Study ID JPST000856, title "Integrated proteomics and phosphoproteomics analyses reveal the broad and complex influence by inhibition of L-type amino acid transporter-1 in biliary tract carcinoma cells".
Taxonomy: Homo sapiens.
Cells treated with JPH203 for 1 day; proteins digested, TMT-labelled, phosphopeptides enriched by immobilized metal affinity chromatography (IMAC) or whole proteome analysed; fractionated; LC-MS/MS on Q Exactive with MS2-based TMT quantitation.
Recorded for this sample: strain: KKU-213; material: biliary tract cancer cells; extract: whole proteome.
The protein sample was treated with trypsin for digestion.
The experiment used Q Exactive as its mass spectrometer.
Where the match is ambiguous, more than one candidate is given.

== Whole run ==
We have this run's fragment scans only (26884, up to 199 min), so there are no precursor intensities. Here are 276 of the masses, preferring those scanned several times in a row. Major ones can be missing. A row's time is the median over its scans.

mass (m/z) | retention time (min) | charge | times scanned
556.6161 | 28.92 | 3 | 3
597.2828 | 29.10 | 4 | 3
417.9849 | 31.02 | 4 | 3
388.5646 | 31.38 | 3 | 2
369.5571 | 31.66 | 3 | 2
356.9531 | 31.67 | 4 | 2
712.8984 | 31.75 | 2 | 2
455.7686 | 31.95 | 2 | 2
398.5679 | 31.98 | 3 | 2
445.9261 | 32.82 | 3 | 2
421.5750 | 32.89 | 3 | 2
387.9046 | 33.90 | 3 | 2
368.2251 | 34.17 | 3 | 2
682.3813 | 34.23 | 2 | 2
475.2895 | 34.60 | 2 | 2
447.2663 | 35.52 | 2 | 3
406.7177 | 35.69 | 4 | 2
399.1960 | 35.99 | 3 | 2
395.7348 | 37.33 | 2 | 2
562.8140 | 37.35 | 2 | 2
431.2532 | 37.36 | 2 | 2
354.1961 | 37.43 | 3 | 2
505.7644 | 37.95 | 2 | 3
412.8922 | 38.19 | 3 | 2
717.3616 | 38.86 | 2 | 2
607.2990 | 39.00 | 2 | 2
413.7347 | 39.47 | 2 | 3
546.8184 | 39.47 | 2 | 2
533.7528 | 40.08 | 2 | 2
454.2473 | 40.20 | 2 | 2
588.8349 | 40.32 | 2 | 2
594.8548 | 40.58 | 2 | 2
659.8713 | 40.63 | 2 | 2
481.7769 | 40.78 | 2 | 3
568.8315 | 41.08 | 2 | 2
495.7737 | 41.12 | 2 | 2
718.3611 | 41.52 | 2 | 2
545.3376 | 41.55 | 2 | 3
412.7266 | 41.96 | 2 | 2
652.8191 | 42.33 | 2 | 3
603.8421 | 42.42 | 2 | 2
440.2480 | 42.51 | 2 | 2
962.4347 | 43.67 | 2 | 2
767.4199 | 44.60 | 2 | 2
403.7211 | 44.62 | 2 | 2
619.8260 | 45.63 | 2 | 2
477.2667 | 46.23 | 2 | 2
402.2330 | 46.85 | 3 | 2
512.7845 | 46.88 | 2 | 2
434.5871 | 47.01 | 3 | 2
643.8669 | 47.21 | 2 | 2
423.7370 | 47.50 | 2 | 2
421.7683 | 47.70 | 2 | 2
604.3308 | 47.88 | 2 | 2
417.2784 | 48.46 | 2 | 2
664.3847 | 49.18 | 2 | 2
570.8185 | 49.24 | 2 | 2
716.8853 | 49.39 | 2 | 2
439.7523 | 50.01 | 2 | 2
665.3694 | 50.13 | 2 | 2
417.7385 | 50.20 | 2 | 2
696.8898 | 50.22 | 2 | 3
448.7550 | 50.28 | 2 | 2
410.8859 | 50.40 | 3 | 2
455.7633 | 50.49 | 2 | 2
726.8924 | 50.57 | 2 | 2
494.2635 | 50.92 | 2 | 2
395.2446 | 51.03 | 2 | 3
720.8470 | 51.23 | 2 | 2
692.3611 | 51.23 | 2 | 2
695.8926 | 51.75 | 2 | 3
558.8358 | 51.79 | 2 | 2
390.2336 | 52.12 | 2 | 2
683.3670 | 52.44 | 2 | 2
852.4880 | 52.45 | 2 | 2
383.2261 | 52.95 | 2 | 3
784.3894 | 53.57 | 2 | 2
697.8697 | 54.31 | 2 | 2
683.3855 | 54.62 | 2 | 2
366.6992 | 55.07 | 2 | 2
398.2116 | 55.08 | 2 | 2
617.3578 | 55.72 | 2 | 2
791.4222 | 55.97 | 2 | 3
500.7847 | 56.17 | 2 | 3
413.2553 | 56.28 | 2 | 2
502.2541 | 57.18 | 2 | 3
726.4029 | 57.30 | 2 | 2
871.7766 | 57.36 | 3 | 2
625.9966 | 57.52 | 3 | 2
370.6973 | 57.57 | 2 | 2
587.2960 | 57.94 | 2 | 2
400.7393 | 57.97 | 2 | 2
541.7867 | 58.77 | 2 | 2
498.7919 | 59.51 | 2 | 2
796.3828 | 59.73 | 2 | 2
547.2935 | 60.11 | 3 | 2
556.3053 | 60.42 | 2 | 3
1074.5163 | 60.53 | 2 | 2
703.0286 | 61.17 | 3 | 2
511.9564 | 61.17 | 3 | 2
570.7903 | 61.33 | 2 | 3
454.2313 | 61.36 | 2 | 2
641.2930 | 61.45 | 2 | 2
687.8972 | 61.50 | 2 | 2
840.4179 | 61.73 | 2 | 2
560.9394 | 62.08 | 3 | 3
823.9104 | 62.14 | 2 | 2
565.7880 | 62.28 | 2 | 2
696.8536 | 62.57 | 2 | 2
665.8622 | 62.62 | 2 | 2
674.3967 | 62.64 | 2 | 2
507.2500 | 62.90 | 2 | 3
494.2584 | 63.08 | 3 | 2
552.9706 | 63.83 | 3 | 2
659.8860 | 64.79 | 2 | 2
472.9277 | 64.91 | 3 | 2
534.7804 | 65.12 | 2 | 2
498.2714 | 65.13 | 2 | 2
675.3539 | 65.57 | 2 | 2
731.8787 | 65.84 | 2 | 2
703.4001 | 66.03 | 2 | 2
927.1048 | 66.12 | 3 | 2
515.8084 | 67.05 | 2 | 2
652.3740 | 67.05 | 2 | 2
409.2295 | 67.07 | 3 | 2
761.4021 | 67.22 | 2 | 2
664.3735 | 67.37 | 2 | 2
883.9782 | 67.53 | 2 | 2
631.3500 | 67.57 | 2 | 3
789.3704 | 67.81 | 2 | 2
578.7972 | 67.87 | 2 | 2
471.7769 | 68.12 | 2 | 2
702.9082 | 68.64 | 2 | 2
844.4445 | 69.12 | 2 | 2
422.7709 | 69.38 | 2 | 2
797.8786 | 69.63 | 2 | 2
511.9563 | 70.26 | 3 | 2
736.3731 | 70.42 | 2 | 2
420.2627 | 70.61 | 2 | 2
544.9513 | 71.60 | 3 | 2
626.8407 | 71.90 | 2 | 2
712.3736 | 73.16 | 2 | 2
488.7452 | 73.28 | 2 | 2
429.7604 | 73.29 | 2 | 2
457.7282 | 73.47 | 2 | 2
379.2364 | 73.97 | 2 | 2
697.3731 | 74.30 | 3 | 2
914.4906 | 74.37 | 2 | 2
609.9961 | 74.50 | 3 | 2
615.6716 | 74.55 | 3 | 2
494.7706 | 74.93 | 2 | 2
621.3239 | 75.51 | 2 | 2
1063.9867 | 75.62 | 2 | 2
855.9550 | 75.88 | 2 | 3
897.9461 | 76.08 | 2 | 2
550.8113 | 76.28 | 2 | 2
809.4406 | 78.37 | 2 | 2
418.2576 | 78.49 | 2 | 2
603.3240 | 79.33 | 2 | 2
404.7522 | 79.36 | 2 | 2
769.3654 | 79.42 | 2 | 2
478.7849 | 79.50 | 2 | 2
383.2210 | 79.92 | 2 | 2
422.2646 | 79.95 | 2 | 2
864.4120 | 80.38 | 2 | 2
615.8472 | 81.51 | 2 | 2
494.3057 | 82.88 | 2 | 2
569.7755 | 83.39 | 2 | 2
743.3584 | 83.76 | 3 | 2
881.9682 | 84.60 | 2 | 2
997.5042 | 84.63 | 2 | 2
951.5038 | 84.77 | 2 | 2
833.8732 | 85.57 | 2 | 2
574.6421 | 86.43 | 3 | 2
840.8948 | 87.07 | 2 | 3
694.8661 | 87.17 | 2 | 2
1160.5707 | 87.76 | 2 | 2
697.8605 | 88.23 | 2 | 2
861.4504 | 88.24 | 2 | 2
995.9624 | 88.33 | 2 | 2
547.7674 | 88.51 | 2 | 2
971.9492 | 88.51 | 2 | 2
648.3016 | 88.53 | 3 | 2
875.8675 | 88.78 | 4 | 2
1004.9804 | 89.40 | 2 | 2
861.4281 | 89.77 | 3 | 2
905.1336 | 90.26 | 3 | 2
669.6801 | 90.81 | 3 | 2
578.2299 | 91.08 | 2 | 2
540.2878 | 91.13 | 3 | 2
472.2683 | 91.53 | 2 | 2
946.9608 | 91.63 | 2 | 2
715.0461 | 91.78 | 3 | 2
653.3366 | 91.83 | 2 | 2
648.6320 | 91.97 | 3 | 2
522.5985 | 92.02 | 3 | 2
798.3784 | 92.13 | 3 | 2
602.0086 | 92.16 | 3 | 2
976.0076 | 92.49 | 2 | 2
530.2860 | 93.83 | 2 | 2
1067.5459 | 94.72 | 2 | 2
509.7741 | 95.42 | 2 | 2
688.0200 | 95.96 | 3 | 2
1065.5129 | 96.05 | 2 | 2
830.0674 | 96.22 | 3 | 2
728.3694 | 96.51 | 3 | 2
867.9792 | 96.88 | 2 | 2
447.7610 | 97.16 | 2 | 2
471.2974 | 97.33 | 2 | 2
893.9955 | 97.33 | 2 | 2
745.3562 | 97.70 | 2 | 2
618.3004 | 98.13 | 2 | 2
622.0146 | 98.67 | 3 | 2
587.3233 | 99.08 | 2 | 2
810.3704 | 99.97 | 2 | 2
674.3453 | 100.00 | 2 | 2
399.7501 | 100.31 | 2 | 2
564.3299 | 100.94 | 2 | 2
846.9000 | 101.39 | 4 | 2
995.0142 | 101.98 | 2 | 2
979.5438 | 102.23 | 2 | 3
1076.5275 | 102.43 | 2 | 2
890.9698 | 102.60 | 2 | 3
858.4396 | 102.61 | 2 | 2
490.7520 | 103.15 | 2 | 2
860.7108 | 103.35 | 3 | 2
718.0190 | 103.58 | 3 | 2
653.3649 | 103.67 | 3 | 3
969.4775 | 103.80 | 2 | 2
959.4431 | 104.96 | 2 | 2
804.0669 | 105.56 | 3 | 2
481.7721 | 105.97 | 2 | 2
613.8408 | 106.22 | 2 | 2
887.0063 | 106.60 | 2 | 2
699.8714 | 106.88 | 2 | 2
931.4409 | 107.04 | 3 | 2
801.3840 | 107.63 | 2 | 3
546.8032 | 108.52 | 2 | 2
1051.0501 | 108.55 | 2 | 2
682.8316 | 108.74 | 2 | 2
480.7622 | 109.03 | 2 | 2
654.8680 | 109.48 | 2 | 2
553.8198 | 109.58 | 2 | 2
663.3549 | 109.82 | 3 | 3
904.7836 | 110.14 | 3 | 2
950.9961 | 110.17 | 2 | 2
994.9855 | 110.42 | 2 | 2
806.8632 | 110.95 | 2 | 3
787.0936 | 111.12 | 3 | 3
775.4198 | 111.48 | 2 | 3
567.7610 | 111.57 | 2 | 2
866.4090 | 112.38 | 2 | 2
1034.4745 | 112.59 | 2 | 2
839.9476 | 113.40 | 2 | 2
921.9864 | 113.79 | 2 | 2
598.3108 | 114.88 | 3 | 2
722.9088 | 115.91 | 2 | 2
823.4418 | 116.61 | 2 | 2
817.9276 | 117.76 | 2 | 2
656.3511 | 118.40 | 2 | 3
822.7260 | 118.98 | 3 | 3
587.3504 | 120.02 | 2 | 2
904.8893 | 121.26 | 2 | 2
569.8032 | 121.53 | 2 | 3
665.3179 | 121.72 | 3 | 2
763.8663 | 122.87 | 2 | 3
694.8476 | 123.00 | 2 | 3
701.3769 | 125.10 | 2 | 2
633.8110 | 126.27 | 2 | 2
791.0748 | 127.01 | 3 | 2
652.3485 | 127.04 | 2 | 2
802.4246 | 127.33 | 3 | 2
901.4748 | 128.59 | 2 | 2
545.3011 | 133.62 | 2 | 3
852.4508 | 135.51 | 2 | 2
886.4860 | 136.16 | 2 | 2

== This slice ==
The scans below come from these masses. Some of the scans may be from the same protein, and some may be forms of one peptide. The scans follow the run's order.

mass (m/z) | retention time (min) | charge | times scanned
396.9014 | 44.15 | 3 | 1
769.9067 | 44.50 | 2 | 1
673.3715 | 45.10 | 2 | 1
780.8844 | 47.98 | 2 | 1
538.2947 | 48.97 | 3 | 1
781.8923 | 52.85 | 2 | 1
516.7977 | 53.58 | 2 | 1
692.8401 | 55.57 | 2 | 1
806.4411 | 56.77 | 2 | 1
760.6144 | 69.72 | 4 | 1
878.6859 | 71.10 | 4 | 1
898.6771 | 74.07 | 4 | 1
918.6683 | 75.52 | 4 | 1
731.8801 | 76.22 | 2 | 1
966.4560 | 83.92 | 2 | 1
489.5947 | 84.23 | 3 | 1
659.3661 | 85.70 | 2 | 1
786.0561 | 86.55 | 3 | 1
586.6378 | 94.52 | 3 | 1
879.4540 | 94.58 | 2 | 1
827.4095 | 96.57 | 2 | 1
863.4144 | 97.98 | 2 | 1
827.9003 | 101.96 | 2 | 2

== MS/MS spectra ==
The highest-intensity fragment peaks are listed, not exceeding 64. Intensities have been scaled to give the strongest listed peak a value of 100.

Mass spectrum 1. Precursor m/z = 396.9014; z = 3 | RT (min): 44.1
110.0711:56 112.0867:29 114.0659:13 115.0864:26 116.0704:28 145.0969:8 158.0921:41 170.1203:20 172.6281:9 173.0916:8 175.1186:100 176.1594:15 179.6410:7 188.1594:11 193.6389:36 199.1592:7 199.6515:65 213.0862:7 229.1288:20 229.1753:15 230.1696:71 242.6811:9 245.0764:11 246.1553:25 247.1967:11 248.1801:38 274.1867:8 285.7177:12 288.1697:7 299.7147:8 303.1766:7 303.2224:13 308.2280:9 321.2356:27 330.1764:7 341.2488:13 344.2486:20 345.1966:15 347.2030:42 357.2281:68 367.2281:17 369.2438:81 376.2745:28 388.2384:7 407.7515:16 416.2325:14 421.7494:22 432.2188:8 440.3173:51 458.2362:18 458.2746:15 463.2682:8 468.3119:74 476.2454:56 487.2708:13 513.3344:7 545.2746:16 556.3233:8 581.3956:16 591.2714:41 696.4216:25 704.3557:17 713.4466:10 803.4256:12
Peak annotations: 175.1186 y1 +R, 246.1553 y2 +A, 347.2030 y3 +T, 476.2454 y4 +E, 591.2714 y5 +D, 704.3557 y6 +L, 803.4256 y7 +V, 193.6389 b1^2 +[+229.1629]-R, 299.7147 b3^2 +VL, 713.4466 b4 +D, 357.2281 b4^2, 421.7494 b5^2 +E, 158.0921 y1-NH3, 229.1288 y2-NH3, 330.1764 y3-NH3, 458.2362 y4-H2O, 468.3119 b2-NH3, 581.3956 b3-NH3, 696.4216 b4-NH3, 463.2682 b6-H2O^2, 145.0969 internal TA-CO, 173.0916 internal TA, 245.0764 internal DE, 112.0867 R-NH3 immonium, 230.1696 tag ion
Candidates, best first:
1. [+229.1629]-RVLDETAR [99%]
Source protein: Lamin-B2 (LMNB2, Q03252)

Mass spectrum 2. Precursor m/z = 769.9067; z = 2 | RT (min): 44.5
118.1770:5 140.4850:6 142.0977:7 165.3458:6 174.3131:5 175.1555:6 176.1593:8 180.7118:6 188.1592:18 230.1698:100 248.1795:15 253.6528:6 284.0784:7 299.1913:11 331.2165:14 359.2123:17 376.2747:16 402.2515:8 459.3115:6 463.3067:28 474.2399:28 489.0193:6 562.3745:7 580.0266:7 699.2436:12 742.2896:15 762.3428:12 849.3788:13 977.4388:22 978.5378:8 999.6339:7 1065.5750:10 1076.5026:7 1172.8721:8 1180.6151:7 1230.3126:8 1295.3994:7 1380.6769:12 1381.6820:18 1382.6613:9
Peak annotations: 376.2747 y1 +K[+229.1629], 463.3067 y2 +S, 562.3745 y3 +V, 978.5378 y7, 1065.5750 y8 +S, 359.2123 b1 +[+229.1629]-E, 474.2399 b2 +D, 762.3428 b5 +SSN, 849.3788 b6 +S, 977.4388 b7 +Q, 1076.5026 b8 +V, 331.2165 a1, 230.1698 tag ion
Candidates, best first:
1. [+229.1629]-EDSSNSQVSK[+229.1629] [99%]
Source protein: EF-hand calcium-binding domain-containing protein 14 (EFCAB14, O75071)

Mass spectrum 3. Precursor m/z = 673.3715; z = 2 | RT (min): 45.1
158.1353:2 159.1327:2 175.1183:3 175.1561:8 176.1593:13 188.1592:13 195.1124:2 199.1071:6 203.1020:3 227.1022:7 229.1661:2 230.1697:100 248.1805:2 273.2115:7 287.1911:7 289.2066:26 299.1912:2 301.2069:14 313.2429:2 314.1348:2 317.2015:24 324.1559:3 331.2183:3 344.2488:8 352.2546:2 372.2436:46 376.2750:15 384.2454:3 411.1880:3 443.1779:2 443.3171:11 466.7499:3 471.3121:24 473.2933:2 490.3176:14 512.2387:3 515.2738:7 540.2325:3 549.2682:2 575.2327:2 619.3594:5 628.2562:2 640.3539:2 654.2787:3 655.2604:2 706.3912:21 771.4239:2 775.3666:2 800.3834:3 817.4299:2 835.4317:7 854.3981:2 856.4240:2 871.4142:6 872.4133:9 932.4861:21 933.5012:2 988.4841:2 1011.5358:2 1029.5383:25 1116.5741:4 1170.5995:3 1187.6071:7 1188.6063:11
Peak annotations: 376.2750 y1 +K[+229.1629], 490.3176 y2 +N, 619.3594 y3 +E, 706.3912 y4 +S, 835.4317 y5 +E, 932.4861 y6 +P, 466.7499 y6^2, 1029.5383 y7 +P, 515.2738 y7^2, 317.2015 b1 +[+229.1629]-S, 640.3539 b4 +PPE, 856.4240 b6 +SE, 473.2933 y2-NH3, 817.4299 y5-H2O, 1011.5358 y7-H2O, 289.2066 a1, 314.1348 internal PES, 324.1559 internal PPE, 411.1880 internal PPES, 443.1779 internal PESE, 540.2325 internal PPESE, 230.1697 tag ion
Candidates, best first:
1. [+229.1629]-SPPESENK[+229.1629] [99%]
Source protein: Squalene monooxygenase (SQLE, Q14534)

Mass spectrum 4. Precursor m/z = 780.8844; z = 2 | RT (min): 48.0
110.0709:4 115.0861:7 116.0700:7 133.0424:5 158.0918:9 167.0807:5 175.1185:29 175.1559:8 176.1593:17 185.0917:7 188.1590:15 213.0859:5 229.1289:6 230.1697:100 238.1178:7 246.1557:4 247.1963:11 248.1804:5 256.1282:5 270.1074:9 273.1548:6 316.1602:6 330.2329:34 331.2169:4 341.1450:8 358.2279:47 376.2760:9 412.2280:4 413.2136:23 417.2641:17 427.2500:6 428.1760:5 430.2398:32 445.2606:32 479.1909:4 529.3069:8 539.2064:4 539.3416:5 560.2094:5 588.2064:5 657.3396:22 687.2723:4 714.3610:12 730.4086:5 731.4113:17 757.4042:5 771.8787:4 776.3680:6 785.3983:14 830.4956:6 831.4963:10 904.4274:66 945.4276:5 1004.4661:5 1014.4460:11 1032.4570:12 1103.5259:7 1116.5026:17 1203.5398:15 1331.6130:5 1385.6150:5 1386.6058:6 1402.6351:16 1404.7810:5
Peak annotations: 175.1185 y1 +R, 246.1557 y2 +A, 430.2398 y4 +PS, 529.3069 y5 +V, 776.3680 y7 +C[+57.0215]S, 904.4274 y9 +GA, 1116.5026 y11 +PD, 1203.5398 y12 +S, 358.2279 b1 +[+229.1629]-Q, 445.2606 b2 +S, 657.3396 b4 +PD, 714.3610 b5 +G, 785.3983 b6 +A, 945.4276 b7 +C[+57.0215], 1032.4570 b8 +S, 158.0918 y1-NH3, 229.1289 y2-NH3, 316.1602 y3-NH3, 412.2280 y4-H2O, 413.2136 y4-NH3, 427.2500 b2-H2O, 1014.4460 b8-H2O, 330.2329 a1, 417.2641 a2, 757.4042 a6, 1004.4661 a8, 771.8787 p-H2O^2, 167.0807 internal SP-H2O, 185.0917 internal SP, 213.0859 internal PD, 238.1178 internal PSA-H2O, 256.1282 internal PSA, 270.1074 internal PDG, 341.1450 internal PDGA, 588.2064 internal PDGAC[+57.0215]S, 133.0424 C(cam) immonium, 230.1697 tag ion
Candidates, best first:
1. [+229.1629]-QSPDGAC[+57.0215]SVPSAR [99%]
Source protein: Leucyl-cystinyl aminopeptidase (LNPEP, Q9UIQ6)

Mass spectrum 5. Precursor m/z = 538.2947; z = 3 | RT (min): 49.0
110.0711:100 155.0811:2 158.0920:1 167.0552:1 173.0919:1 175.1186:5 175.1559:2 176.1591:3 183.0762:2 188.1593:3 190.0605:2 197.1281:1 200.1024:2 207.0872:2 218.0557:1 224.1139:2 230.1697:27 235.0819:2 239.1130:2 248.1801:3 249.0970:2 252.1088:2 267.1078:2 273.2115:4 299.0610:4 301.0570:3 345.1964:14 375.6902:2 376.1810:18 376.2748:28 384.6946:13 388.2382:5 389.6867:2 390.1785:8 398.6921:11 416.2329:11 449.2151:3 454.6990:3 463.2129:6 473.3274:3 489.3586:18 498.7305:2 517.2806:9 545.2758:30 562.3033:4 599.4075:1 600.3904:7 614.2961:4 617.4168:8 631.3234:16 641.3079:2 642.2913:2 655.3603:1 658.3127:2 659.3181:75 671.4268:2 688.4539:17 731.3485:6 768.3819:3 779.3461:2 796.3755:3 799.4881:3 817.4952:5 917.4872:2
Peak annotations: 376.2748 y1 +K[+229.1629], 489.3586 y2 +L, 617.4168 y3 +Q, 688.4539 y4 +A, 817.4952 y5 +E, 345.1964 b1 +[+229.1629]-D, 416.2329 b2 +A, 545.2758 b3 +E, 659.3181 b4 +N, 796.3755 b5 +H, 398.6921 b5^2, 463.2129 b6^2 +E, 498.7305 b7^2 +A, 599.4075 y3-H2O, 600.3904 y3-NH3, 671.4268 y4-NH3, 799.4881 y5-H2O, 641.3079 b4-H2O, 642.2913 b4-NH3, 779.3461 b5-NH3, 389.6867 b5-H2O^2, 390.1785 b5-NH3^2, 454.6990 b6-NH3^2, 388.2382 a2, 517.2806 a3, 631.3234 a4, 768.3819 a5, 200.1024 internal AQ, 224.1139 internal NH-CO, 239.1130 internal HE-CO, 249.0970 internal HE-H2O, 252.1088 internal NH, 267.1078 internal HE, 110.0711 H immonium, 230.1697 tag ion
Candidates, best first:
1. [+229.1629]-DAENHEAQLK[+229.1629] [99%]
Source protein: Nuclear migration protein nudC (NUDC, Q9Y266)

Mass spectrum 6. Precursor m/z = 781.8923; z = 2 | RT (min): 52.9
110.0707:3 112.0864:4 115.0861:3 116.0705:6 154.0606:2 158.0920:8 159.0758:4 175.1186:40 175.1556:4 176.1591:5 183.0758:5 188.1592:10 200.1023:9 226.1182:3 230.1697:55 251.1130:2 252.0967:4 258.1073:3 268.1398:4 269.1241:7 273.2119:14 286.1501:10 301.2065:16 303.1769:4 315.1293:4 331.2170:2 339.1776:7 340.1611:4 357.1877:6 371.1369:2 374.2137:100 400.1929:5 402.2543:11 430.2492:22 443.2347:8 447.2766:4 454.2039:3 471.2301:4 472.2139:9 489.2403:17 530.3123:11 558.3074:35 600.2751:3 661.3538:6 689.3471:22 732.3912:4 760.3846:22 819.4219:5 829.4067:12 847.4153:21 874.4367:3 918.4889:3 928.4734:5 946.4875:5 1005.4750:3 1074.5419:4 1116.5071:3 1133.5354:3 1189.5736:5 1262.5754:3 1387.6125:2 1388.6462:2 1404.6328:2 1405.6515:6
Peak annotations: 175.1186 y1 +R, 303.1769 y2 +Q, 374.2137 y3 +A, 489.2403 y4 +N[+0.9840], 874.4367 y8, 1005.4750 y9 +M, 1133.5354 y10 +Q, 1262.5754 y11 +E, 301.2065 b1 +[+229.1629]-A, 430.2492 b2 +E, 558.3074 b3 +Q, 689.3471 b4 +M, 760.3846 b5 +A, 847.4153 b6 +S, 946.4875 b7 +V, 1074.5419 b8 +Q, 1189.5736 b9 +N[+0.9840], 158.0920 y1-NH3, 286.1501 y2-NH3, 357.1877 y3-NH3, 471.2301 y4-H2O, 472.2139 y4-NH3, 600.2751 y5-NH3, 1116.5071 y10-NH3, 829.4067 b6-H2O, 928.4734 b7-H2O, 273.2119 a1, 402.2543 a2, 530.3123 a3, 661.3538 a4, 732.3912 a5, 819.4219 a6, 918.4889 a7, 159.0758 internal AS, 200.1023 internal AQ, 258.1073 internal EQ, 315.1293 internal QN[+0.9840]A, 112.0864 R-NH3 immonium, 230.1697 tag ion
Candidates, best first:
1. [+229.1629]-AEQMASVQN[+0.9840]AQR [99%]
Source protein: Tight junction protein 2 (TJP2, Q9UDY2)

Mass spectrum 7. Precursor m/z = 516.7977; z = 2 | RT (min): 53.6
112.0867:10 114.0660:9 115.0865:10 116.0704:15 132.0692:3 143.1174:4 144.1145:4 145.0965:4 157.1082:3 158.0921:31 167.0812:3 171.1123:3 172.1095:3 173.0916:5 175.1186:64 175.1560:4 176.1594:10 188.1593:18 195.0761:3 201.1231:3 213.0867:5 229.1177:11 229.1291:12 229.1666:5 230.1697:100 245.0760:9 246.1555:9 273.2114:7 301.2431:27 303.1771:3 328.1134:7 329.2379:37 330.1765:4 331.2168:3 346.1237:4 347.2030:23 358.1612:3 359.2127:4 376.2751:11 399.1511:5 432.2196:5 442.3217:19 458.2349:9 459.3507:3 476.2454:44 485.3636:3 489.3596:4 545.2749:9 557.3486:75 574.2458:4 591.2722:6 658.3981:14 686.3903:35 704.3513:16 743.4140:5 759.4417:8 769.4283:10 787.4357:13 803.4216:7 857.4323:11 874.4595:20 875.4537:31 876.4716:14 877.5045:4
Compared with scan 1, this peptide measures about 156.10 Da lighter. The peaks in common include that scan's y1, y2, y3, y4, y5 and y6. Moved by the same mass: scan 1's b4 to 557.3486 (b3 here).
Peak annotations: 175.1186 y1 +R, 246.1555 y2 +A, 347.2030 y3 +T, 476.2454 y4 +E, 591.2722 y5 +D, 704.3513 y6 +L, 329.2379 b1 +[+229.1629]-V, 442.3217 b2 +L, 557.3486 b3 +D, 686.3903 b4 +E, 787.4357 b5 +T, 157.1082 y1-H2O, 158.0921 y1-NH3, 229.1291 y2-NH3, 330.1765 y3-NH3, 458.2349 y4-H2O, 574.2458 y5-NH3, 769.4283 b5-H2O, 301.2431 a1, 658.3981 a4, 759.4417 a5, 145.0965 internal TA-CO, 173.0916 internal TA, 201.1231 internal LD-CO, 229.1177 internal LD, 245.0760 internal DE, 328.1134 internal DET-H2O, 346.1237 internal DET, 358.1612 internal LDE, 112.0867 R-NH3 immonium, 230.1697 tag ion
Candidates, best first:
1. [+229.1629]-VLDETAR [99%]
Source protein: Lamin-B2 (LMNB2, Q03252)

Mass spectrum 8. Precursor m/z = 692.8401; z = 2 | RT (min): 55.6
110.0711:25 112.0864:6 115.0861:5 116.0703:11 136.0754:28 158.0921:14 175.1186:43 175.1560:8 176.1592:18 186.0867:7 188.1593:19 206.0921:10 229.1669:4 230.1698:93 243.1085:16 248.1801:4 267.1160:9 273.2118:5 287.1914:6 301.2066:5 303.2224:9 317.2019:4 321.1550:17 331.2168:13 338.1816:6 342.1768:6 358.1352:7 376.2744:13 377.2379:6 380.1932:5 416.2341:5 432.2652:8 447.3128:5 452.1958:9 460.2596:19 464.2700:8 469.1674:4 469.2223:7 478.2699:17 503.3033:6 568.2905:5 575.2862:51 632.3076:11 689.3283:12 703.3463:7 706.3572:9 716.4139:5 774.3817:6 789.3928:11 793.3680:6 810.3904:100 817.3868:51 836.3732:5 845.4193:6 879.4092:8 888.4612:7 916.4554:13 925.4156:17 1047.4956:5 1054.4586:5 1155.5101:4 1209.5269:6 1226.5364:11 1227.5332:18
Peak annotations: 175.1186 y1 +R, 338.1816 y2 +Y, 469.2223 y3 +M, 568.2905 y4 +V, 810.3904 y7 +GGQ, 925.4156 y8 +N[+0.9840], 1054.4586 y9 +E, 331.2168 b1 +[+229.1629]-T, 460.2596 b2 +E, 575.2862 b3 +N[+0.9840], 632.3076 b4 +G, 689.3283 b5 +G, 817.3868 b6 +Q, 916.4554 b7 +V, 1047.4956 b8 +M, 158.0921 y1-NH3, 321.1550 y2-NH3, 452.1958 y3-NH3, 793.3680 y7-NH3, 303.2224 a1, 432.2652 a2, 789.3928 a6, 888.4612 a7, 186.0867 internal GQ, 243.1085 internal GGQ, 342.1768 internal GGQV, 358.1352 internal N[+0.9840]GGQ, 112.0864 R-NH3 immonium, 136.0754 Y immonium, 230.1698 tag ion
Candidates, best first:
1. [+229.1629]-TEN[+0.9840]GGQVMYR [99%]
Source protein: Upstream stimulatory factor 1 (USF1, P22415)

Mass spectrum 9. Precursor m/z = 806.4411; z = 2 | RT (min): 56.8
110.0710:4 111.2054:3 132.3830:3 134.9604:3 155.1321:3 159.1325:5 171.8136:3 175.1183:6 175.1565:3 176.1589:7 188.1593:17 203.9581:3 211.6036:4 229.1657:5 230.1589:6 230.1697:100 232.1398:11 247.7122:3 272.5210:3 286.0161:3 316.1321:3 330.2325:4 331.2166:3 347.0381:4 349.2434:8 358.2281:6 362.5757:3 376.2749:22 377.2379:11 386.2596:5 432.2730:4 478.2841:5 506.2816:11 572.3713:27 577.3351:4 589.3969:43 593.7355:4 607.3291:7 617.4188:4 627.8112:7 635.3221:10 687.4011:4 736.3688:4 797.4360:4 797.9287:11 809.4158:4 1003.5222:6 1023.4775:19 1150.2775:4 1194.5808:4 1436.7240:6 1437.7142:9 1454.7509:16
Peak annotations: 376.2749 y1 +K[+229.1629], 589.3969 y3 +GR, 377.2379 b1 +[+229.1629]-F, 506.2816 b2 +E, 635.3221 b3 +E, 736.3688 b4 +T, 1023.4775 b7 +TAD, 572.3713 y3-NH3, 687.4011 y4-NH3, 349.2434 a1, 478.2841 a2, 607.3291 a3, 797.4360 p-H2O^2, 797.9287 p-NH3^2, 230.1697 tag ion
Candidates, best first:
1. [+229.1629]-FEETTADGRK[+229.1629] [75%]
Source protein: Fatty acid-binding protein 5 (FABP5, Q01469), if the peptide is right

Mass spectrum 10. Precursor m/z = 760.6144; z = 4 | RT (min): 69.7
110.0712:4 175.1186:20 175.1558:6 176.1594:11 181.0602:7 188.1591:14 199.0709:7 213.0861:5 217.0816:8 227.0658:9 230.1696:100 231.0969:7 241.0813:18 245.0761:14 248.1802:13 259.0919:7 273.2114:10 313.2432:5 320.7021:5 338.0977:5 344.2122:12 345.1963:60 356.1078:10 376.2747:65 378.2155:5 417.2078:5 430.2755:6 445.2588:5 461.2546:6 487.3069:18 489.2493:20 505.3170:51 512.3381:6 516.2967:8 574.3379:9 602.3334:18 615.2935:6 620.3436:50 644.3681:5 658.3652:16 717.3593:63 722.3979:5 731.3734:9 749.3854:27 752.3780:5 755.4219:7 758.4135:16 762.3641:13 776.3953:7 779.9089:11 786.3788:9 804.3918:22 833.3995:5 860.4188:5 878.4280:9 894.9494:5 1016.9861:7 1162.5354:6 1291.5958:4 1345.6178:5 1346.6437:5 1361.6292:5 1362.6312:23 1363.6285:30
Peak annotations: 376.2747 y1 +K[+229.1629], 505.3170 y2 +E, 620.3436 y3 +D, 749.3854 y4 +E, 878.4280 y5 +E, 345.1963 b1 +[+229.1629]-N[+0.9840], 489.2493 b3 +GS, 602.3334 b4 +L, 717.3593 b5 +D, 804.3918 b6 +S, 658.3652 b9^2 +PGK[+229.1629], 722.3979 b10^2 +Q, 779.9089 b11^2 +D, 894.9494 b13^2 +TE, 1016.9861 b15^2 +ED, 487.3069 y2-H2O, 731.3734 y4-H2O, 860.4188 y5-H2O, 786.3788 b6-H2O, 461.2546 a3, 574.3379 a4, 776.3953 a6, 199.0709 internal DT-H2O, 213.0861 internal TE-H2O, 217.0816 internal DT, 227.0658 internal ED-H2O, 231.0969 internal TE, 241.0813 internal EE-H2O, 245.0761 internal ED, 259.0919 internal EE, 512.3381 internal PGK[+229.1629], 755.4219 internal PGK[+229.1629]QD, 230.1696 tag ion
Candidates, best first:
1. [+229.1629]-N[+0.9840]GSLDSPGK[+229.1629]QDTEEDEEEDEK[+229.1629] [98%]
Source protein: Nuclear migration protein nudC (NUDC, Q9Y266)

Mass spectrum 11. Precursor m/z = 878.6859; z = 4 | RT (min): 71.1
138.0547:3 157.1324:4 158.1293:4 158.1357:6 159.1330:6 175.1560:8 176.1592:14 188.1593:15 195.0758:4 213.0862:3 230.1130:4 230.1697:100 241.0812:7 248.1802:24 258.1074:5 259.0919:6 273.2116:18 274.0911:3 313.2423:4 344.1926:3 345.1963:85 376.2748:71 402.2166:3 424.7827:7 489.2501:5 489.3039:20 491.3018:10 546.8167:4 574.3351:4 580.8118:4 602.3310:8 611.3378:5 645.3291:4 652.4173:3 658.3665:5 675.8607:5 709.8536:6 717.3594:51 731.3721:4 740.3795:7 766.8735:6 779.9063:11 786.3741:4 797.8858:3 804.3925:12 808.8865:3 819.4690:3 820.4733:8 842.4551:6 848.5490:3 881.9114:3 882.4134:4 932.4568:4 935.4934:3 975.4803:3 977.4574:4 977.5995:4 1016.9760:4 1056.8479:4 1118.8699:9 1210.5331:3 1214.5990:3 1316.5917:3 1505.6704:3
Compared with scan 10, the neutral mass is about 472.29 Da heavier. Shared peaks include that scan's b3, b4, b5, b6, b9^2, b11^2, b15^2 and y1. Moved by the same mass: that scan's y2 to 977.5995 (y4 here).
Peak annotations: 376.2748 y1 +K[+229.1629], 491.3018 y2 +D, 848.5490 y3 +K[+229.1629], 424.7827 y3^2, 977.5995 y4 +E, 489.3039 y4^2, 546.8167 y5^2 +D, 611.3378 y6^2 +E, 675.8607 y7^2 +E, 740.3795 y8^2 +E, 797.8858 y9^2 +D, 977.4574 y12^2 +TEE, 932.4568 y18^3, 345.1963 b1 +[+229.1629]-N[+0.9840], 402.2166 b2 +G, 489.2501 b3 +S, 602.3310 b4 +L, 717.3594 b5 +D, 804.3925 b6 +S, 658.3665 b9^2 +PGK[+229.1629], 779.9063 b11^2 +QD, 1016.9760 b15^2, 731.3721 y8-H2O^2, 786.3741 b6-H2O, 574.3351 a4, 241.0812 internal EE-H2O, 259.0919 internal EE, 230.1697 tag ion
Candidates, best first:
1. [+229.1629]-N[+0.9840]GSLDSPGK[+229.1629]QDTEEDEEEDEK[+229.1629]DK[+229.1629] [99%]
Source protein: Nuclear migration protein nudC (NUDC, Q9Y266)

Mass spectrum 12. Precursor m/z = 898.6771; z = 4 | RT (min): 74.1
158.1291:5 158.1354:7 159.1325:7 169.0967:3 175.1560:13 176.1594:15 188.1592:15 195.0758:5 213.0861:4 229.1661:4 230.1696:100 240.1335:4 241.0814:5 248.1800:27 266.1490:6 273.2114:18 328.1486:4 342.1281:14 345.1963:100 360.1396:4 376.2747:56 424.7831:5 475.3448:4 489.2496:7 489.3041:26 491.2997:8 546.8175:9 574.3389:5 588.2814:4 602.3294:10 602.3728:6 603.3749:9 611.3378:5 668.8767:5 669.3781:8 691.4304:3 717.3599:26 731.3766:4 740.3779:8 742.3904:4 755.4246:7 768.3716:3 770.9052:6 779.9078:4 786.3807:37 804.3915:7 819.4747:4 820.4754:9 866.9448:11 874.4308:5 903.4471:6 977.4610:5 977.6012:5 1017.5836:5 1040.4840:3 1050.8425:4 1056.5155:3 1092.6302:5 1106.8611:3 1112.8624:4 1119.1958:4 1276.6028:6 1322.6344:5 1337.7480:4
Against scan 11, this peptide measures about 79.96 Da heavier. Shared peaks include scan 11's y2, y3^2, y4, y4^2, y5^2, y6^2, y8^2 and y12^2.
Peak annotations: 376.2747 y1 +K[+229.1629], 491.2997 y2 +D, 424.7831 y3^2 +K[+229.1629], 977.6012 y4 +E, 489.3041 y4^2, 1092.6302 y5 +D, 546.8175 y5^2, 611.3378 y6^2 +E, 740.3779 y8^2 +EE, 977.4610 y12^2, 903.4471 y17^3, 345.1963 b1 +[+229.1629]-N[+0.9840], 602.3294 y6-H2O^2, 731.3766 y8-H2O^2, 786.3807 b6-H3PO4, 770.9052 b11-H3PO4^2, 342.1281 internal TEE-H2O, 360.1396 internal TEE, 717.3599 internal DEK[+229.1629]D, 755.4246 internal PGK[+229.1629]QD, 230.1696 tag ion
Candidates, best first:
1. [+229.1629]-N[+0.9840]GS[+79.9663]LDSPGK[+229.1629]QDTEEDEEEDEK[+229.1629]DK[+229.1629] [90%]
Source protein: Nuclear migration protein nudC (NUDC, Q9Y266)

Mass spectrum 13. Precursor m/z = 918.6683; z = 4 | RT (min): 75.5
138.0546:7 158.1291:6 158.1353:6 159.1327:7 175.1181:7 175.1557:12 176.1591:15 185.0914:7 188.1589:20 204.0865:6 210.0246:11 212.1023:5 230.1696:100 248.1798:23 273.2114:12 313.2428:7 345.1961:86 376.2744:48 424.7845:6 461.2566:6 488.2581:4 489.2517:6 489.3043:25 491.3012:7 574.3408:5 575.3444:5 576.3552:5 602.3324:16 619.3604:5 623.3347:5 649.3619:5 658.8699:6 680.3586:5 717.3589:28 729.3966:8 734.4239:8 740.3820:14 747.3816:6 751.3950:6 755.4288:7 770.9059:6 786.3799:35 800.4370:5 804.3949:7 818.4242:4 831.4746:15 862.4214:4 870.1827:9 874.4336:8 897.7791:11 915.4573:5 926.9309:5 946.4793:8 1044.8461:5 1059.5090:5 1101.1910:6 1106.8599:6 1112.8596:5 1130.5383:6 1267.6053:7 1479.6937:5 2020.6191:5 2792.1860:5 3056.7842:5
Relative to scan 12, the neutral mass is about 79.96 Da heavier. The peaks in common include scan 12's b1, y1, y2, y3^2, y4^2 and y8^2.
Peak annotations: 376.2744 y1 +K[+229.1629], 491.3012 y2 +D, 424.7845 y3^2 +K[+229.1629], 489.3043 y4^2 +E, 740.3820 y8^2, 862.4214 y10^2 +ED, 926.9309 y11^2 +E, 345.1961 b1 +[+229.1629]-N[+0.9840], 489.2517 b3 +GS, 602.3324 b4 +L, 717.3589 b5 +D, 786.3799 b6-H3PO4, 649.3619 b9-H3PO4^2, 770.9059 b11-H3PO4^2, 461.2566 a3, 574.3408 a4, 230.1696 tag ion
Candidates, best first:
1. [+229.1629]-N[+0.9840]GSLDS[+79.9663]PGK[+229.1629]QDT[+79.9663]EEDEEEDEK[+229.1629]DK[+229.1629] [85%]
Source protein: Nuclear migration protein nudC (NUDC, Q9Y266)

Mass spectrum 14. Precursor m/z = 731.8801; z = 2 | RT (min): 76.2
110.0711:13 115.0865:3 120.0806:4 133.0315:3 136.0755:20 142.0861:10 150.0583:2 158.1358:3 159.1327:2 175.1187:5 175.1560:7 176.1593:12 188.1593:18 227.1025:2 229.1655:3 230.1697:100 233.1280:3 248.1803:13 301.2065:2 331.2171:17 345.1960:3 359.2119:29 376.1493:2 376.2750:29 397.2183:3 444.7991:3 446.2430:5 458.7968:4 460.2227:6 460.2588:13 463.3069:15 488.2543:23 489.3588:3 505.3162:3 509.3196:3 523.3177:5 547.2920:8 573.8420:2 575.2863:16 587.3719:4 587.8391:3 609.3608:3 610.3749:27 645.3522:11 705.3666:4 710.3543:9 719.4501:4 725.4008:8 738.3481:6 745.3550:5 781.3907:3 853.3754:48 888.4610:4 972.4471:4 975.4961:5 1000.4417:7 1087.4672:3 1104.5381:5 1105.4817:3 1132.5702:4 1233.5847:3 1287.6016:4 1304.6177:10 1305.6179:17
Peak annotations: 376.2750 y1 +K[+229.1629], 463.3069 y2 +S, 610.3749 y3 +F, 725.4008 y4 +D, 888.4610 y5 +Y, 975.4961 y6 +S, 1104.5381 y7 +E, 359.2119 b1 +[+229.1629]-E, 488.2543 b2 +E, 575.2863 b3 +S, 738.3481 b4 +Y, 853.3754 b5 +D, 1000.4417 b6 +F, 1087.4672 b7 +S, 331.2171 a1, 460.2588 a2, 547.2920 a3, 710.3543 a4, 972.4471 a6, 120.0806 F immonium, 136.0755 Y immonium, 230.1697 tag ion
Candidates, best first:
1. [+229.1629]-EESYDFSK[+229.1629] [99%]
Source protein: Tight junction protein 2 (TJP2, Q9UDY2)

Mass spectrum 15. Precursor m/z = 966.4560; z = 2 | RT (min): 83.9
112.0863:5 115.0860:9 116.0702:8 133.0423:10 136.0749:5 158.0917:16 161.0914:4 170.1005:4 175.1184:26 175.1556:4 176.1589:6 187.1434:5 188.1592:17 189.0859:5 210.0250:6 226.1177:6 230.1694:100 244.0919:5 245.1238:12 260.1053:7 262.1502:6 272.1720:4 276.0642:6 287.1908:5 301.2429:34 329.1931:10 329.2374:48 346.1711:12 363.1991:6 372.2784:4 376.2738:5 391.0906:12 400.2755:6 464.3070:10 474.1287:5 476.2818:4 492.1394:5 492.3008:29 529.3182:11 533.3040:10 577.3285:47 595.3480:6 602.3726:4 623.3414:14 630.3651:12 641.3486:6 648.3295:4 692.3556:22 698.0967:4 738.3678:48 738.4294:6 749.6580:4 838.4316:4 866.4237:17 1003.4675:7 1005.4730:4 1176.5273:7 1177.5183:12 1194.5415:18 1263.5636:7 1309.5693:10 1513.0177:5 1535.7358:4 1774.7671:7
Peak annotations: 175.1184 y1 +R, 262.1502 y2 +S, 363.1991 y3 +T, 476.2818 y4 +I, 577.3285 y5 +T, 692.3556 y6 +D, 1194.5415 y10, 1309.5693 y11 +N[+0.9840], 329.2374 b1 +[+229.1629]-V, 492.3008 b2 +Y, 623.3414 b3 +M, 738.3678 b4 +N[+0.9840], 866.4237 b5 +Q, 158.0917 y1-NH3, 245.1238 y2-NH3, 346.1711 y3-NH3, 1176.5273 y10-H2O, 1177.5183 y10-NH3, 301.2429 a1, 464.3070 a2, 595.3480 a3, 838.4316 a5, 161.0914 internal TS-CO, 189.0859 internal TS, 244.0919 internal N[+0.9840]Q, 260.1053 internal VC[+57.0215], 276.0642 internal C[+57.0215]D, 391.0906 internal C[+57.0215]DD, 492.1394 internal C[+57.0215]DDT, 112.0863 R-NH3 immonium, 133.0423 C(cam) immonium, 136.0749 Y immonium, 230.1694 tag ion
Candidates, best first:
1. [+229.1629]-VYMN[+0.9840]QVC[+57.0215]DDTITSR [99%]
Source protein: Armadillo repeat-containing X-linked protein 3 (ARMCX3, Q9UH62)

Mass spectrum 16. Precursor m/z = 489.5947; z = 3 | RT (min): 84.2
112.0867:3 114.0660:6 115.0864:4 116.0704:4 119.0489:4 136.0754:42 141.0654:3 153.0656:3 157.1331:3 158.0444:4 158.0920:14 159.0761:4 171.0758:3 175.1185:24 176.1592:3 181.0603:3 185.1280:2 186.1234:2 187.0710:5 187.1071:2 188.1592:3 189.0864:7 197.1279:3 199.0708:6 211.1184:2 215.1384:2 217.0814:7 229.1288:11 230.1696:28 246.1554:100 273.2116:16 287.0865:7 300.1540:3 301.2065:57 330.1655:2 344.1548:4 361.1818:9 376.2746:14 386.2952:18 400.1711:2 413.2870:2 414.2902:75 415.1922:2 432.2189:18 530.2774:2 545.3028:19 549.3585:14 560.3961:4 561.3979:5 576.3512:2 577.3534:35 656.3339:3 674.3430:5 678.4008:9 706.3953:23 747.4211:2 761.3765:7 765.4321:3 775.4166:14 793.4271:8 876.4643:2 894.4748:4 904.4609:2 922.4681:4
Peak annotations: 175.1185 y1 +R, 246.1554 y2 +A, 361.1818 y3 +D, 432.2189 y4 +A, 545.3028 y5 +L, 674.3430 y6 +E, 761.3765 y7 +S, 301.2065 b1 +[+229.1629]-A, 414.2902 b2 +L, 577.3534 b3 +Y, 706.3953 b4 +E, 793.4271 b5 +S, 922.4681 b6 +E, 158.0920 y1-NH3, 229.1288 y2-NH3, 344.1548 y3-NH3, 415.1922 y4-NH3, 656.3339 y6-H2O, 775.4166 b5-H2O, 904.4609 b6-H2O, 273.2116 a1, 386.2952 a2, 549.3585 a3, 678.4008 a4, 765.4321 a5, 894.4748 a6, 157.1331 internal LA-CO, 159.0761 internal AD-CO, 185.1280 internal LA, 187.0710 internal AD, 189.0864 internal ES-CO, 199.0708 internal ES-H2O, 217.0814 internal ES, 300.1540 internal LAD, 330.1655 internal SEL, 112.0867 R-NH3 immonium, 136.0754 Y immonium, 230.1696 tag ion
Candidates, best first:
1. [+229.1629]-ALYESELADAR [99%]
Source protein: Lamin-B2 (LMNB2, Q03252)

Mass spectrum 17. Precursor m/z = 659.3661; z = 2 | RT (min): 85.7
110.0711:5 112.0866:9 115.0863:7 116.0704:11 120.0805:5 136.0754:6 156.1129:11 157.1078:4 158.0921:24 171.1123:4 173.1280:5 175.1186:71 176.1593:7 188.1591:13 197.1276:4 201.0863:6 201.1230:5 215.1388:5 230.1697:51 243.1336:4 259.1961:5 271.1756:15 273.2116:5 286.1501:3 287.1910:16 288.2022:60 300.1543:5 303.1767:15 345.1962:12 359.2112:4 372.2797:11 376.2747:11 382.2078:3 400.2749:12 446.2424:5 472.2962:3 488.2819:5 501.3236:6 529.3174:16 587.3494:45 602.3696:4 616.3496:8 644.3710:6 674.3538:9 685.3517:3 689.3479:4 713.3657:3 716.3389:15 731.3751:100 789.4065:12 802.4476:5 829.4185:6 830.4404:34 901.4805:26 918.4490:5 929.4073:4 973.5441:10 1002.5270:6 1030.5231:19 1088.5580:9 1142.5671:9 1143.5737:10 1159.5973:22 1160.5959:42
Peak annotations: 175.1186 y1 +R, 288.2022 y2 +L, 488.2819 y4 +AE, 587.3494 y5 +V, 789.4065 y7 +SD, 918.4490 y8 +E, 287.1910 b1 +[+229.1629]-G, 400.2749 b2 +L, 529.3174 b3 +E, 616.3496 b4 +S, 731.3751 b5 +D, 830.4404 b6 +V, 901.4805 b7 +A, 1030.5231 b8 +E, 157.1078 y1-H2O, 158.0921 y1-NH3, 271.1756 y2-NH3, 685.3517 y6-NH3, 713.3657 b5-H2O, 259.1961 a1, 372.2797 a2, 501.3236 a3, 802.4476 a6, 1002.5270 a8, 171.1123 internal VA, 201.0863 internal AE, 215.1388 internal LE-CO, 243.1336 internal LE, 300.1543 internal VAE, 112.0866 R-NH3 immonium, 230.1697 tag ion
Candidates, best first:
1. [+229.1629]-GLESDVAELR [99%]
Source protein: Lamin-B2 (LMNB2, Q03252)

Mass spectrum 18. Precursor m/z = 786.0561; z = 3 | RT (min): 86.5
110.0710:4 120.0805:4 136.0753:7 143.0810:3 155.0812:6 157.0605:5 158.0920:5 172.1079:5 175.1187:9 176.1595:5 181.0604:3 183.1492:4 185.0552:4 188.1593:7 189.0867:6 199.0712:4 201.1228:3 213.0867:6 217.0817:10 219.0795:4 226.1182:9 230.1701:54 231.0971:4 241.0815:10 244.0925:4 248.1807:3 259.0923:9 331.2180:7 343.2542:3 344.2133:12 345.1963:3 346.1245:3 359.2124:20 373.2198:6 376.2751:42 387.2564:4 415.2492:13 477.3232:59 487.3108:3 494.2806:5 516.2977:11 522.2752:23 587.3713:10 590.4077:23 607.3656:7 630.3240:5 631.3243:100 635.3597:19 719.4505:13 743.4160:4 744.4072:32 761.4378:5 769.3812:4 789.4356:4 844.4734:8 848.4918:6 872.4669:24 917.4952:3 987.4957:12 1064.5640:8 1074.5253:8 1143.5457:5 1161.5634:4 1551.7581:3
Peak annotations: 376.2751 y1 +K[+229.1629], 477.3232 y2 +T, 590.4077 y3 +L, 719.4505 y4 +E, 848.4918 y5 +E, 1064.5640 y7 +SE, 344.2133 b1 +[+229.1629]-N, 415.2492 b2 +A, 516.2977 b3 +T, 631.3243 b4 +D, 744.4072 b5 +L, 872.4669 b6 +Q, 987.4957 b7 +N[+0.9840], 1074.5253 b8 +S, 1161.5634 b9 +S, 1143.5457 b9-H2O, 387.2564 a2, 844.4734 a6, 189.0867 internal TD-CO, 199.0712 internal TD-H2O, 217.0817 internal TD, 219.0795 internal SM, 231.0971 internal EE-CO, 241.0815 internal EE-H2O, 244.0925 internal QN[+0.9840], 259.0923 internal EE, 346.1245 internal SEE, 230.1701 tag ion
Candidates, best first:
1. [+229.1629]-NATDLQN[+0.9840]SSMSEEELTK[+229.1629] [99%]
Source protein: Peroxisomal biogenesis factor 19 (PEX19, P40855)

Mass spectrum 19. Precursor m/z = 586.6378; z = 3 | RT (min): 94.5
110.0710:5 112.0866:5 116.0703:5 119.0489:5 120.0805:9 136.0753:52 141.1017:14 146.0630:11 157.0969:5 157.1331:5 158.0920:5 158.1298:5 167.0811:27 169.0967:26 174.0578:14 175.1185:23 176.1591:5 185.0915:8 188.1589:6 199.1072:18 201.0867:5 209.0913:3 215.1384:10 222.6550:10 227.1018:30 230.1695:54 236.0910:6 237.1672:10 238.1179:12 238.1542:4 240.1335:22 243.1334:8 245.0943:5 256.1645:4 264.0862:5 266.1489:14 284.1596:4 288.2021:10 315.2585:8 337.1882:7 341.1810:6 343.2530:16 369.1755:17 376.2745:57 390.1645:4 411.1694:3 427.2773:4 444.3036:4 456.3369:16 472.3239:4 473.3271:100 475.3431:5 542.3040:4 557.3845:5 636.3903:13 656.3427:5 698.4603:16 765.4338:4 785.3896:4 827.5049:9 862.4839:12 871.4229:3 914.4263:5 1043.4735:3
Peak annotations: 376.2745 y1 +K[+229.1629], 473.3271 y2 +P, 237.1672 y2^2, 636.3903 y3 +Y, 765.4338 y4 +E, 862.4839 y5 +P, 174.0578 b1 +[+42.0106]-M, 245.0943 b2 +A, 411.1694 b4-H2O, 146.0630 a1, 240.1335 internal PAA, 266.1489 internal PSV-H2O, 284.1596 internal PSV, 369.1755 internal PAAE, 390.1645 internal PEY, 136.0753 Y immonium, 230.1695 tag ion
Candidates, best first:
1. [+42.0106]-MAPSVPAAEPEYPK[+229.1629] [99%]
Source protein: Adenylate kinase 2, mitochondrial (AK2, P54819)

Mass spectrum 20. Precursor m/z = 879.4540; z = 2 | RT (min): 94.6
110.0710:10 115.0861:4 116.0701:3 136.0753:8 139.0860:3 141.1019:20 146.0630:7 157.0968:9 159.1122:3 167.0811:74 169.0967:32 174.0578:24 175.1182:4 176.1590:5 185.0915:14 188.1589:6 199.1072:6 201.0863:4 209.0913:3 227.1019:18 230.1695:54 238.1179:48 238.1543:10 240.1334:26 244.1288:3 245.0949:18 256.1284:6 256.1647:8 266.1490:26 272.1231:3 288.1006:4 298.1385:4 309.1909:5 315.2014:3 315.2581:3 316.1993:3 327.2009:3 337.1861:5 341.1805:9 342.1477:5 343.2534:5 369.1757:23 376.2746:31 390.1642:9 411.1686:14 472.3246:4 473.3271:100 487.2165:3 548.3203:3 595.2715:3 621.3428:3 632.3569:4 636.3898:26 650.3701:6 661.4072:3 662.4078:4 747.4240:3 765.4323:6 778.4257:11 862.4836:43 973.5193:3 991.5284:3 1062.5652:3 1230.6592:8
The same neutral mass as scan 19, at another charge and at about the same time. Shared peaks include that scan's b1, b2, y1, y2, y3, y4 and y5.
Peak annotations: 376.2746 y1 +K[+229.1629], 473.3271 y2 +P, 636.3898 y3 +Y, 765.4323 y4 +E, 862.4836 y5 +P, 991.5284 y6 +E, 1062.5652 y7 +A, 1230.6592 y9 +PA, 174.0578 b1 +[+42.0106]-M, 245.0949 b2 +A, 342.1477 b3 +P, 747.4240 y4-H2O, 973.5193 y6-H2O, 411.1686 b4-H2O, 146.0630 a1, 238.1179 internal APS-H2O, 240.1334 internal PAA, 256.1284 internal APS, 272.1231 internal AAE, 298.1385 internal AEP, 369.1757 internal PAAE, 390.1642 internal PEY, 487.2165 internal PEYP, 595.2715 internal PAAEPE, 136.0753 Y immonium, 230.1695 tag ion
Candidates, best first:
1. [+42.0106]-MAPSVPAAEPEYPK[+229.1629] [99%]
Source protein: Adenylate kinase 2, mitochondrial (AK2, P54819)

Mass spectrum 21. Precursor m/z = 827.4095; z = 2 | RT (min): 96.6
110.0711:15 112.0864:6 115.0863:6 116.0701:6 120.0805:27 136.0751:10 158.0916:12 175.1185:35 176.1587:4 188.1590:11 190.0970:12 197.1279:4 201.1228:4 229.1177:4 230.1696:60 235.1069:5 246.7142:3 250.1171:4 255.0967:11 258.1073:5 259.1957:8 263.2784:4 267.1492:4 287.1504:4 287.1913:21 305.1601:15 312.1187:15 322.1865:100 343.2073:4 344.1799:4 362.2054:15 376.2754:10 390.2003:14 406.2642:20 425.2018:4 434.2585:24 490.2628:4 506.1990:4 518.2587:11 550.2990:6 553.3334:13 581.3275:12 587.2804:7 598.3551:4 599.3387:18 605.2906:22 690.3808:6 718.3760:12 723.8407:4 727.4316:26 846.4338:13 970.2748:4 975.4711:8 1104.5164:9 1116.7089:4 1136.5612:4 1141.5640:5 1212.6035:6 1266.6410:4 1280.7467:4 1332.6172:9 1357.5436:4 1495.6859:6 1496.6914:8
Peak annotations: 175.1185 y1 +R, 322.1865 y2 +F, 550.2990 y4 +LD, 1136.5612 y9, 390.2003 b1 +[+229.1629]-C[+57.0215], 518.2587 b2 +Q, 605.2906 b3 +S, 718.3760 b4 +L, 846.4338 b5 +Q, 975.4711 b6 +E, 1104.5164 b7 +E, 1332.6172 b9 +LD, 158.0916 y1-NH3, 305.1601 y2-NH3, 587.2804 b3-H2O, 362.2054 a1, 490.2628 a2, 690.3808 a4, 201.1228 internal SL, 229.1177 internal LD, 258.1073 internal QE, 112.0864 R-NH3 immonium, 120.0805 F immonium, 230.1696 tag ion
Candidates, best first:
1. [+229.1629]-C[+57.0215]QSLQEELDFR [99%]
Source protein: Lamin-B2 (LMNB2, Q03252)

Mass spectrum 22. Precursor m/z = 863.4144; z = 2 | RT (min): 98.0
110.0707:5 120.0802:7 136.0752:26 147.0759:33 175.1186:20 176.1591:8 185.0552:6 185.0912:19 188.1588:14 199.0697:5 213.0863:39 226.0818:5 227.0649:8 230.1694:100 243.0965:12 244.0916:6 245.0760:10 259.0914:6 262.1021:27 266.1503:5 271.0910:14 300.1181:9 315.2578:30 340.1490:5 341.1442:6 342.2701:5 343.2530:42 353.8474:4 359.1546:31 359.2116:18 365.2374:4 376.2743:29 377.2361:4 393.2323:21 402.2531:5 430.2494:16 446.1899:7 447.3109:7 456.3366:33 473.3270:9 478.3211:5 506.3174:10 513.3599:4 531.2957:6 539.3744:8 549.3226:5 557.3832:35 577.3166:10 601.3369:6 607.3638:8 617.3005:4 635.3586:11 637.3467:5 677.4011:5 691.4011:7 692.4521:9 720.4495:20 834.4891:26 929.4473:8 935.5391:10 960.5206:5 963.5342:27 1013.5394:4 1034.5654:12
Peak annotations: 147.0759 y1 +Q, 262.1021 y2 +D, 359.1546 y3 +P, 446.1899 y4 +S, 343.2530 b1 +[+229.1629]-I, 456.3366 b2 +I, 557.3832 b3 +T, 720.4495 b4 +Y, 834.4891 b5 +N, 963.5342 b6 +E, 1034.5654 b7 +A, 244.0916 y2-H2O, 245.0760 y2-NH3, 341.1442 y3-H2O, 539.3744 b3-H2O, 315.2578 a1, 692.4521 a4, 935.5391 a6, 185.0912 internal SP, 213.0863 internal PD, 300.1181 internal DSP, 136.0752 Y immonium, 230.1694 tag ion
Candidates, best first:
1. [+229.1629]-IITYNEAMDSPDQ [99%]
Source protein: FMR1-interacting protein NUFIP2 (NUFIP2, Q7Z417)

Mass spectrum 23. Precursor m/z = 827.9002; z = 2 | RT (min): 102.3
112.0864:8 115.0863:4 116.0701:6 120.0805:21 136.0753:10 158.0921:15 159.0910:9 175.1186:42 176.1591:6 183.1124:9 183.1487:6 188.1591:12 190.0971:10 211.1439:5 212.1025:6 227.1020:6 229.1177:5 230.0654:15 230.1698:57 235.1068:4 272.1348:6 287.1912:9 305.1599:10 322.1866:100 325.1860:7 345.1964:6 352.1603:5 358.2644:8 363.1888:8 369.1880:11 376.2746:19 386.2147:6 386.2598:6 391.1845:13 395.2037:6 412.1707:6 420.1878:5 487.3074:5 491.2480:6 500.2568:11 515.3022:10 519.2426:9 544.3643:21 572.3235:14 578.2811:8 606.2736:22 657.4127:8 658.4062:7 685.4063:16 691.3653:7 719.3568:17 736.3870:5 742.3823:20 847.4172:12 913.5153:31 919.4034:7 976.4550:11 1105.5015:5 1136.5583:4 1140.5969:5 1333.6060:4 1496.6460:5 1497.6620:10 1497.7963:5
Against scan 21, the neutral mass is about 0.98 Da heavier. Shared peaks include that scan's y1, y2 and y9. Moved by the same mass: that scan's b2 to 519.2426, b3 to 606.2736, b4 to 719.3568, b5 to 847.4172, b6 to 976.4550.
Peak annotations: 175.1186 y1 +R, 322.1866 y2 +F, 1136.5583 y9, 519.2426 b2 +[+229.1629]-C[+57.0215]Q[+0.9840], 606.2736 b3 +S, 719.3568 b4 +L, 847.4172 b5 +Q, 976.4550 b6 +E, 1105.5015 b7 +E, 1333.6060 b9 +LD, 158.0921 y1-NH3, 305.1599 y2-NH3, 420.1878 y3-NH3, 491.2480 a2, 578.2811 a3, 691.3653 a4, 112.0864 R-NH3 immonium, 120.0805 F immonium, 230.1698 tag ion
Candidates, best first:
1. [+229.1629]-C[+57.0215]Q[+0.9840]SLQEELDFR [99%]
Source protein: Lamin-B2 (LMNB2, Q03252)

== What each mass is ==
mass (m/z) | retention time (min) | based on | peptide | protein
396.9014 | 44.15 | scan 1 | [+229.1629]-RVLDETAR | LMNB2
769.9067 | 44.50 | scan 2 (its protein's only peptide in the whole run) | [+229.1629]-EDSSNSQVSK[+229.1629] | EFCAB14 (rests on one peptide)
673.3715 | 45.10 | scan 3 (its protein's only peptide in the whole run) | [+229.1629]-SPPESENK[+229.1629] | SQLE (rests on one peptide)
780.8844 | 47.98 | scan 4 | [+229.1629]-QSPDGAC[+57.0215]SVPSAR | LNPEP
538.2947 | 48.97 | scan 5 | [+229.1629]-DAENHEAQLK[+229.1629] | NUDC
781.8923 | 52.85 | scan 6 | [+229.1629]-AEQMASVQN[+0.9840]AQR | TJP2
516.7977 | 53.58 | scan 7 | [+229.1629]-VLDETAR | LMNB2
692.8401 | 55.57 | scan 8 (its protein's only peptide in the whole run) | [+229.1629]-TEN[+0.9840]GGQVMYR | USF1 (rests on one peptide)
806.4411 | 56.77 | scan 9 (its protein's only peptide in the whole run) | [+229.1629]-FEETTADGRK[+229.1629] (uncertain) | FABP5, if the peptide is right (rests on one peptide)
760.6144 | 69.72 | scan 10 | [+229.1629]-N[+0.9840]GSLDSPGK[+229.1629]QDTEEDEEEDEK[+229.1629] | NUDC
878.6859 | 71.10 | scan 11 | [+229.1629]-N[+0.9840]GSLDSPGK[+229.1629]QDTEEDEEEDEK[+229.1629]DK[+229.1629] | NUDC
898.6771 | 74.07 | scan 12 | [+229.1629]-N[+0.9840]GS[+79.9663]LDSPGK[+229.1629]QDTEEDEEEDEK[+229.1629]DK[+229.1629] | NUDC
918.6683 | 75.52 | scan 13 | [+229.1629]-N[+0.9840]GSLDS[+79.9663]PGK[+229.1629]QDT[+79.9663]EEDEEEDEK[+229.1629]DK[+229.1629] | NUDC
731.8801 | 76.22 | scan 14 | [+229.1629]-EESYDFSK[+229.1629] | TJP2
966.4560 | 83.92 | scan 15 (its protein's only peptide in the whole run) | [+229.1629]-VYMN[+0.9840]QVC[+57.0215]DDTITSR | ARMCX3 (rests on one peptide)
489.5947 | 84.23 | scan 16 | [+229.1629]-ALYESELADAR | LMNB2
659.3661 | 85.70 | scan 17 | [+229.1629]-GLESDVAELR | LMNB2
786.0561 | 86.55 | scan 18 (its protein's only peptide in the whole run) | [+229.1629]-NATDLQN[+0.9840]SSMSEEELTK[+229.1629] | PEX19 (rests on one peptide)
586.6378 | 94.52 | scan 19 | [+42.0106]-MAPSVPAAEPEYPK[+229.1629] | AK2
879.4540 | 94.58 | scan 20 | [+42.0106]-MAPSVPAAEPEYPK[+229.1629] | AK2
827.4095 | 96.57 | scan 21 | [+229.1629]-C[+57.0215]QSLQEELDFR | LMNB2
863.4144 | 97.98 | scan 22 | [+229.1629]-IITYNEAMDSPDQ | NUFIP2
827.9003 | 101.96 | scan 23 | [+229.1629]-C[+57.0215]Q[+0.9840]SLQEELDFR | LMNB2

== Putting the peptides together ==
- Scans 1, 7, 16, 17, 21 and 23: 5 peptides of Lamin-B2 (LMNB2, Q03252). These scans cover residues 94-112, 172-181 and 212-222 of its 620 residues.
- Scans 5, 10, 11, 12 and 13: 3 peptides of Nuclear migration protein nudC (NUDC, Q9Y266). These scans cover residues 124-156 of its 331 residues.
- Scans 6 and 14: 2 peptides of Tight junction protein 2 (TJP2, Q9UDY2). These scans cover residues 665-676 and 1004-1011 of its 1190 residues.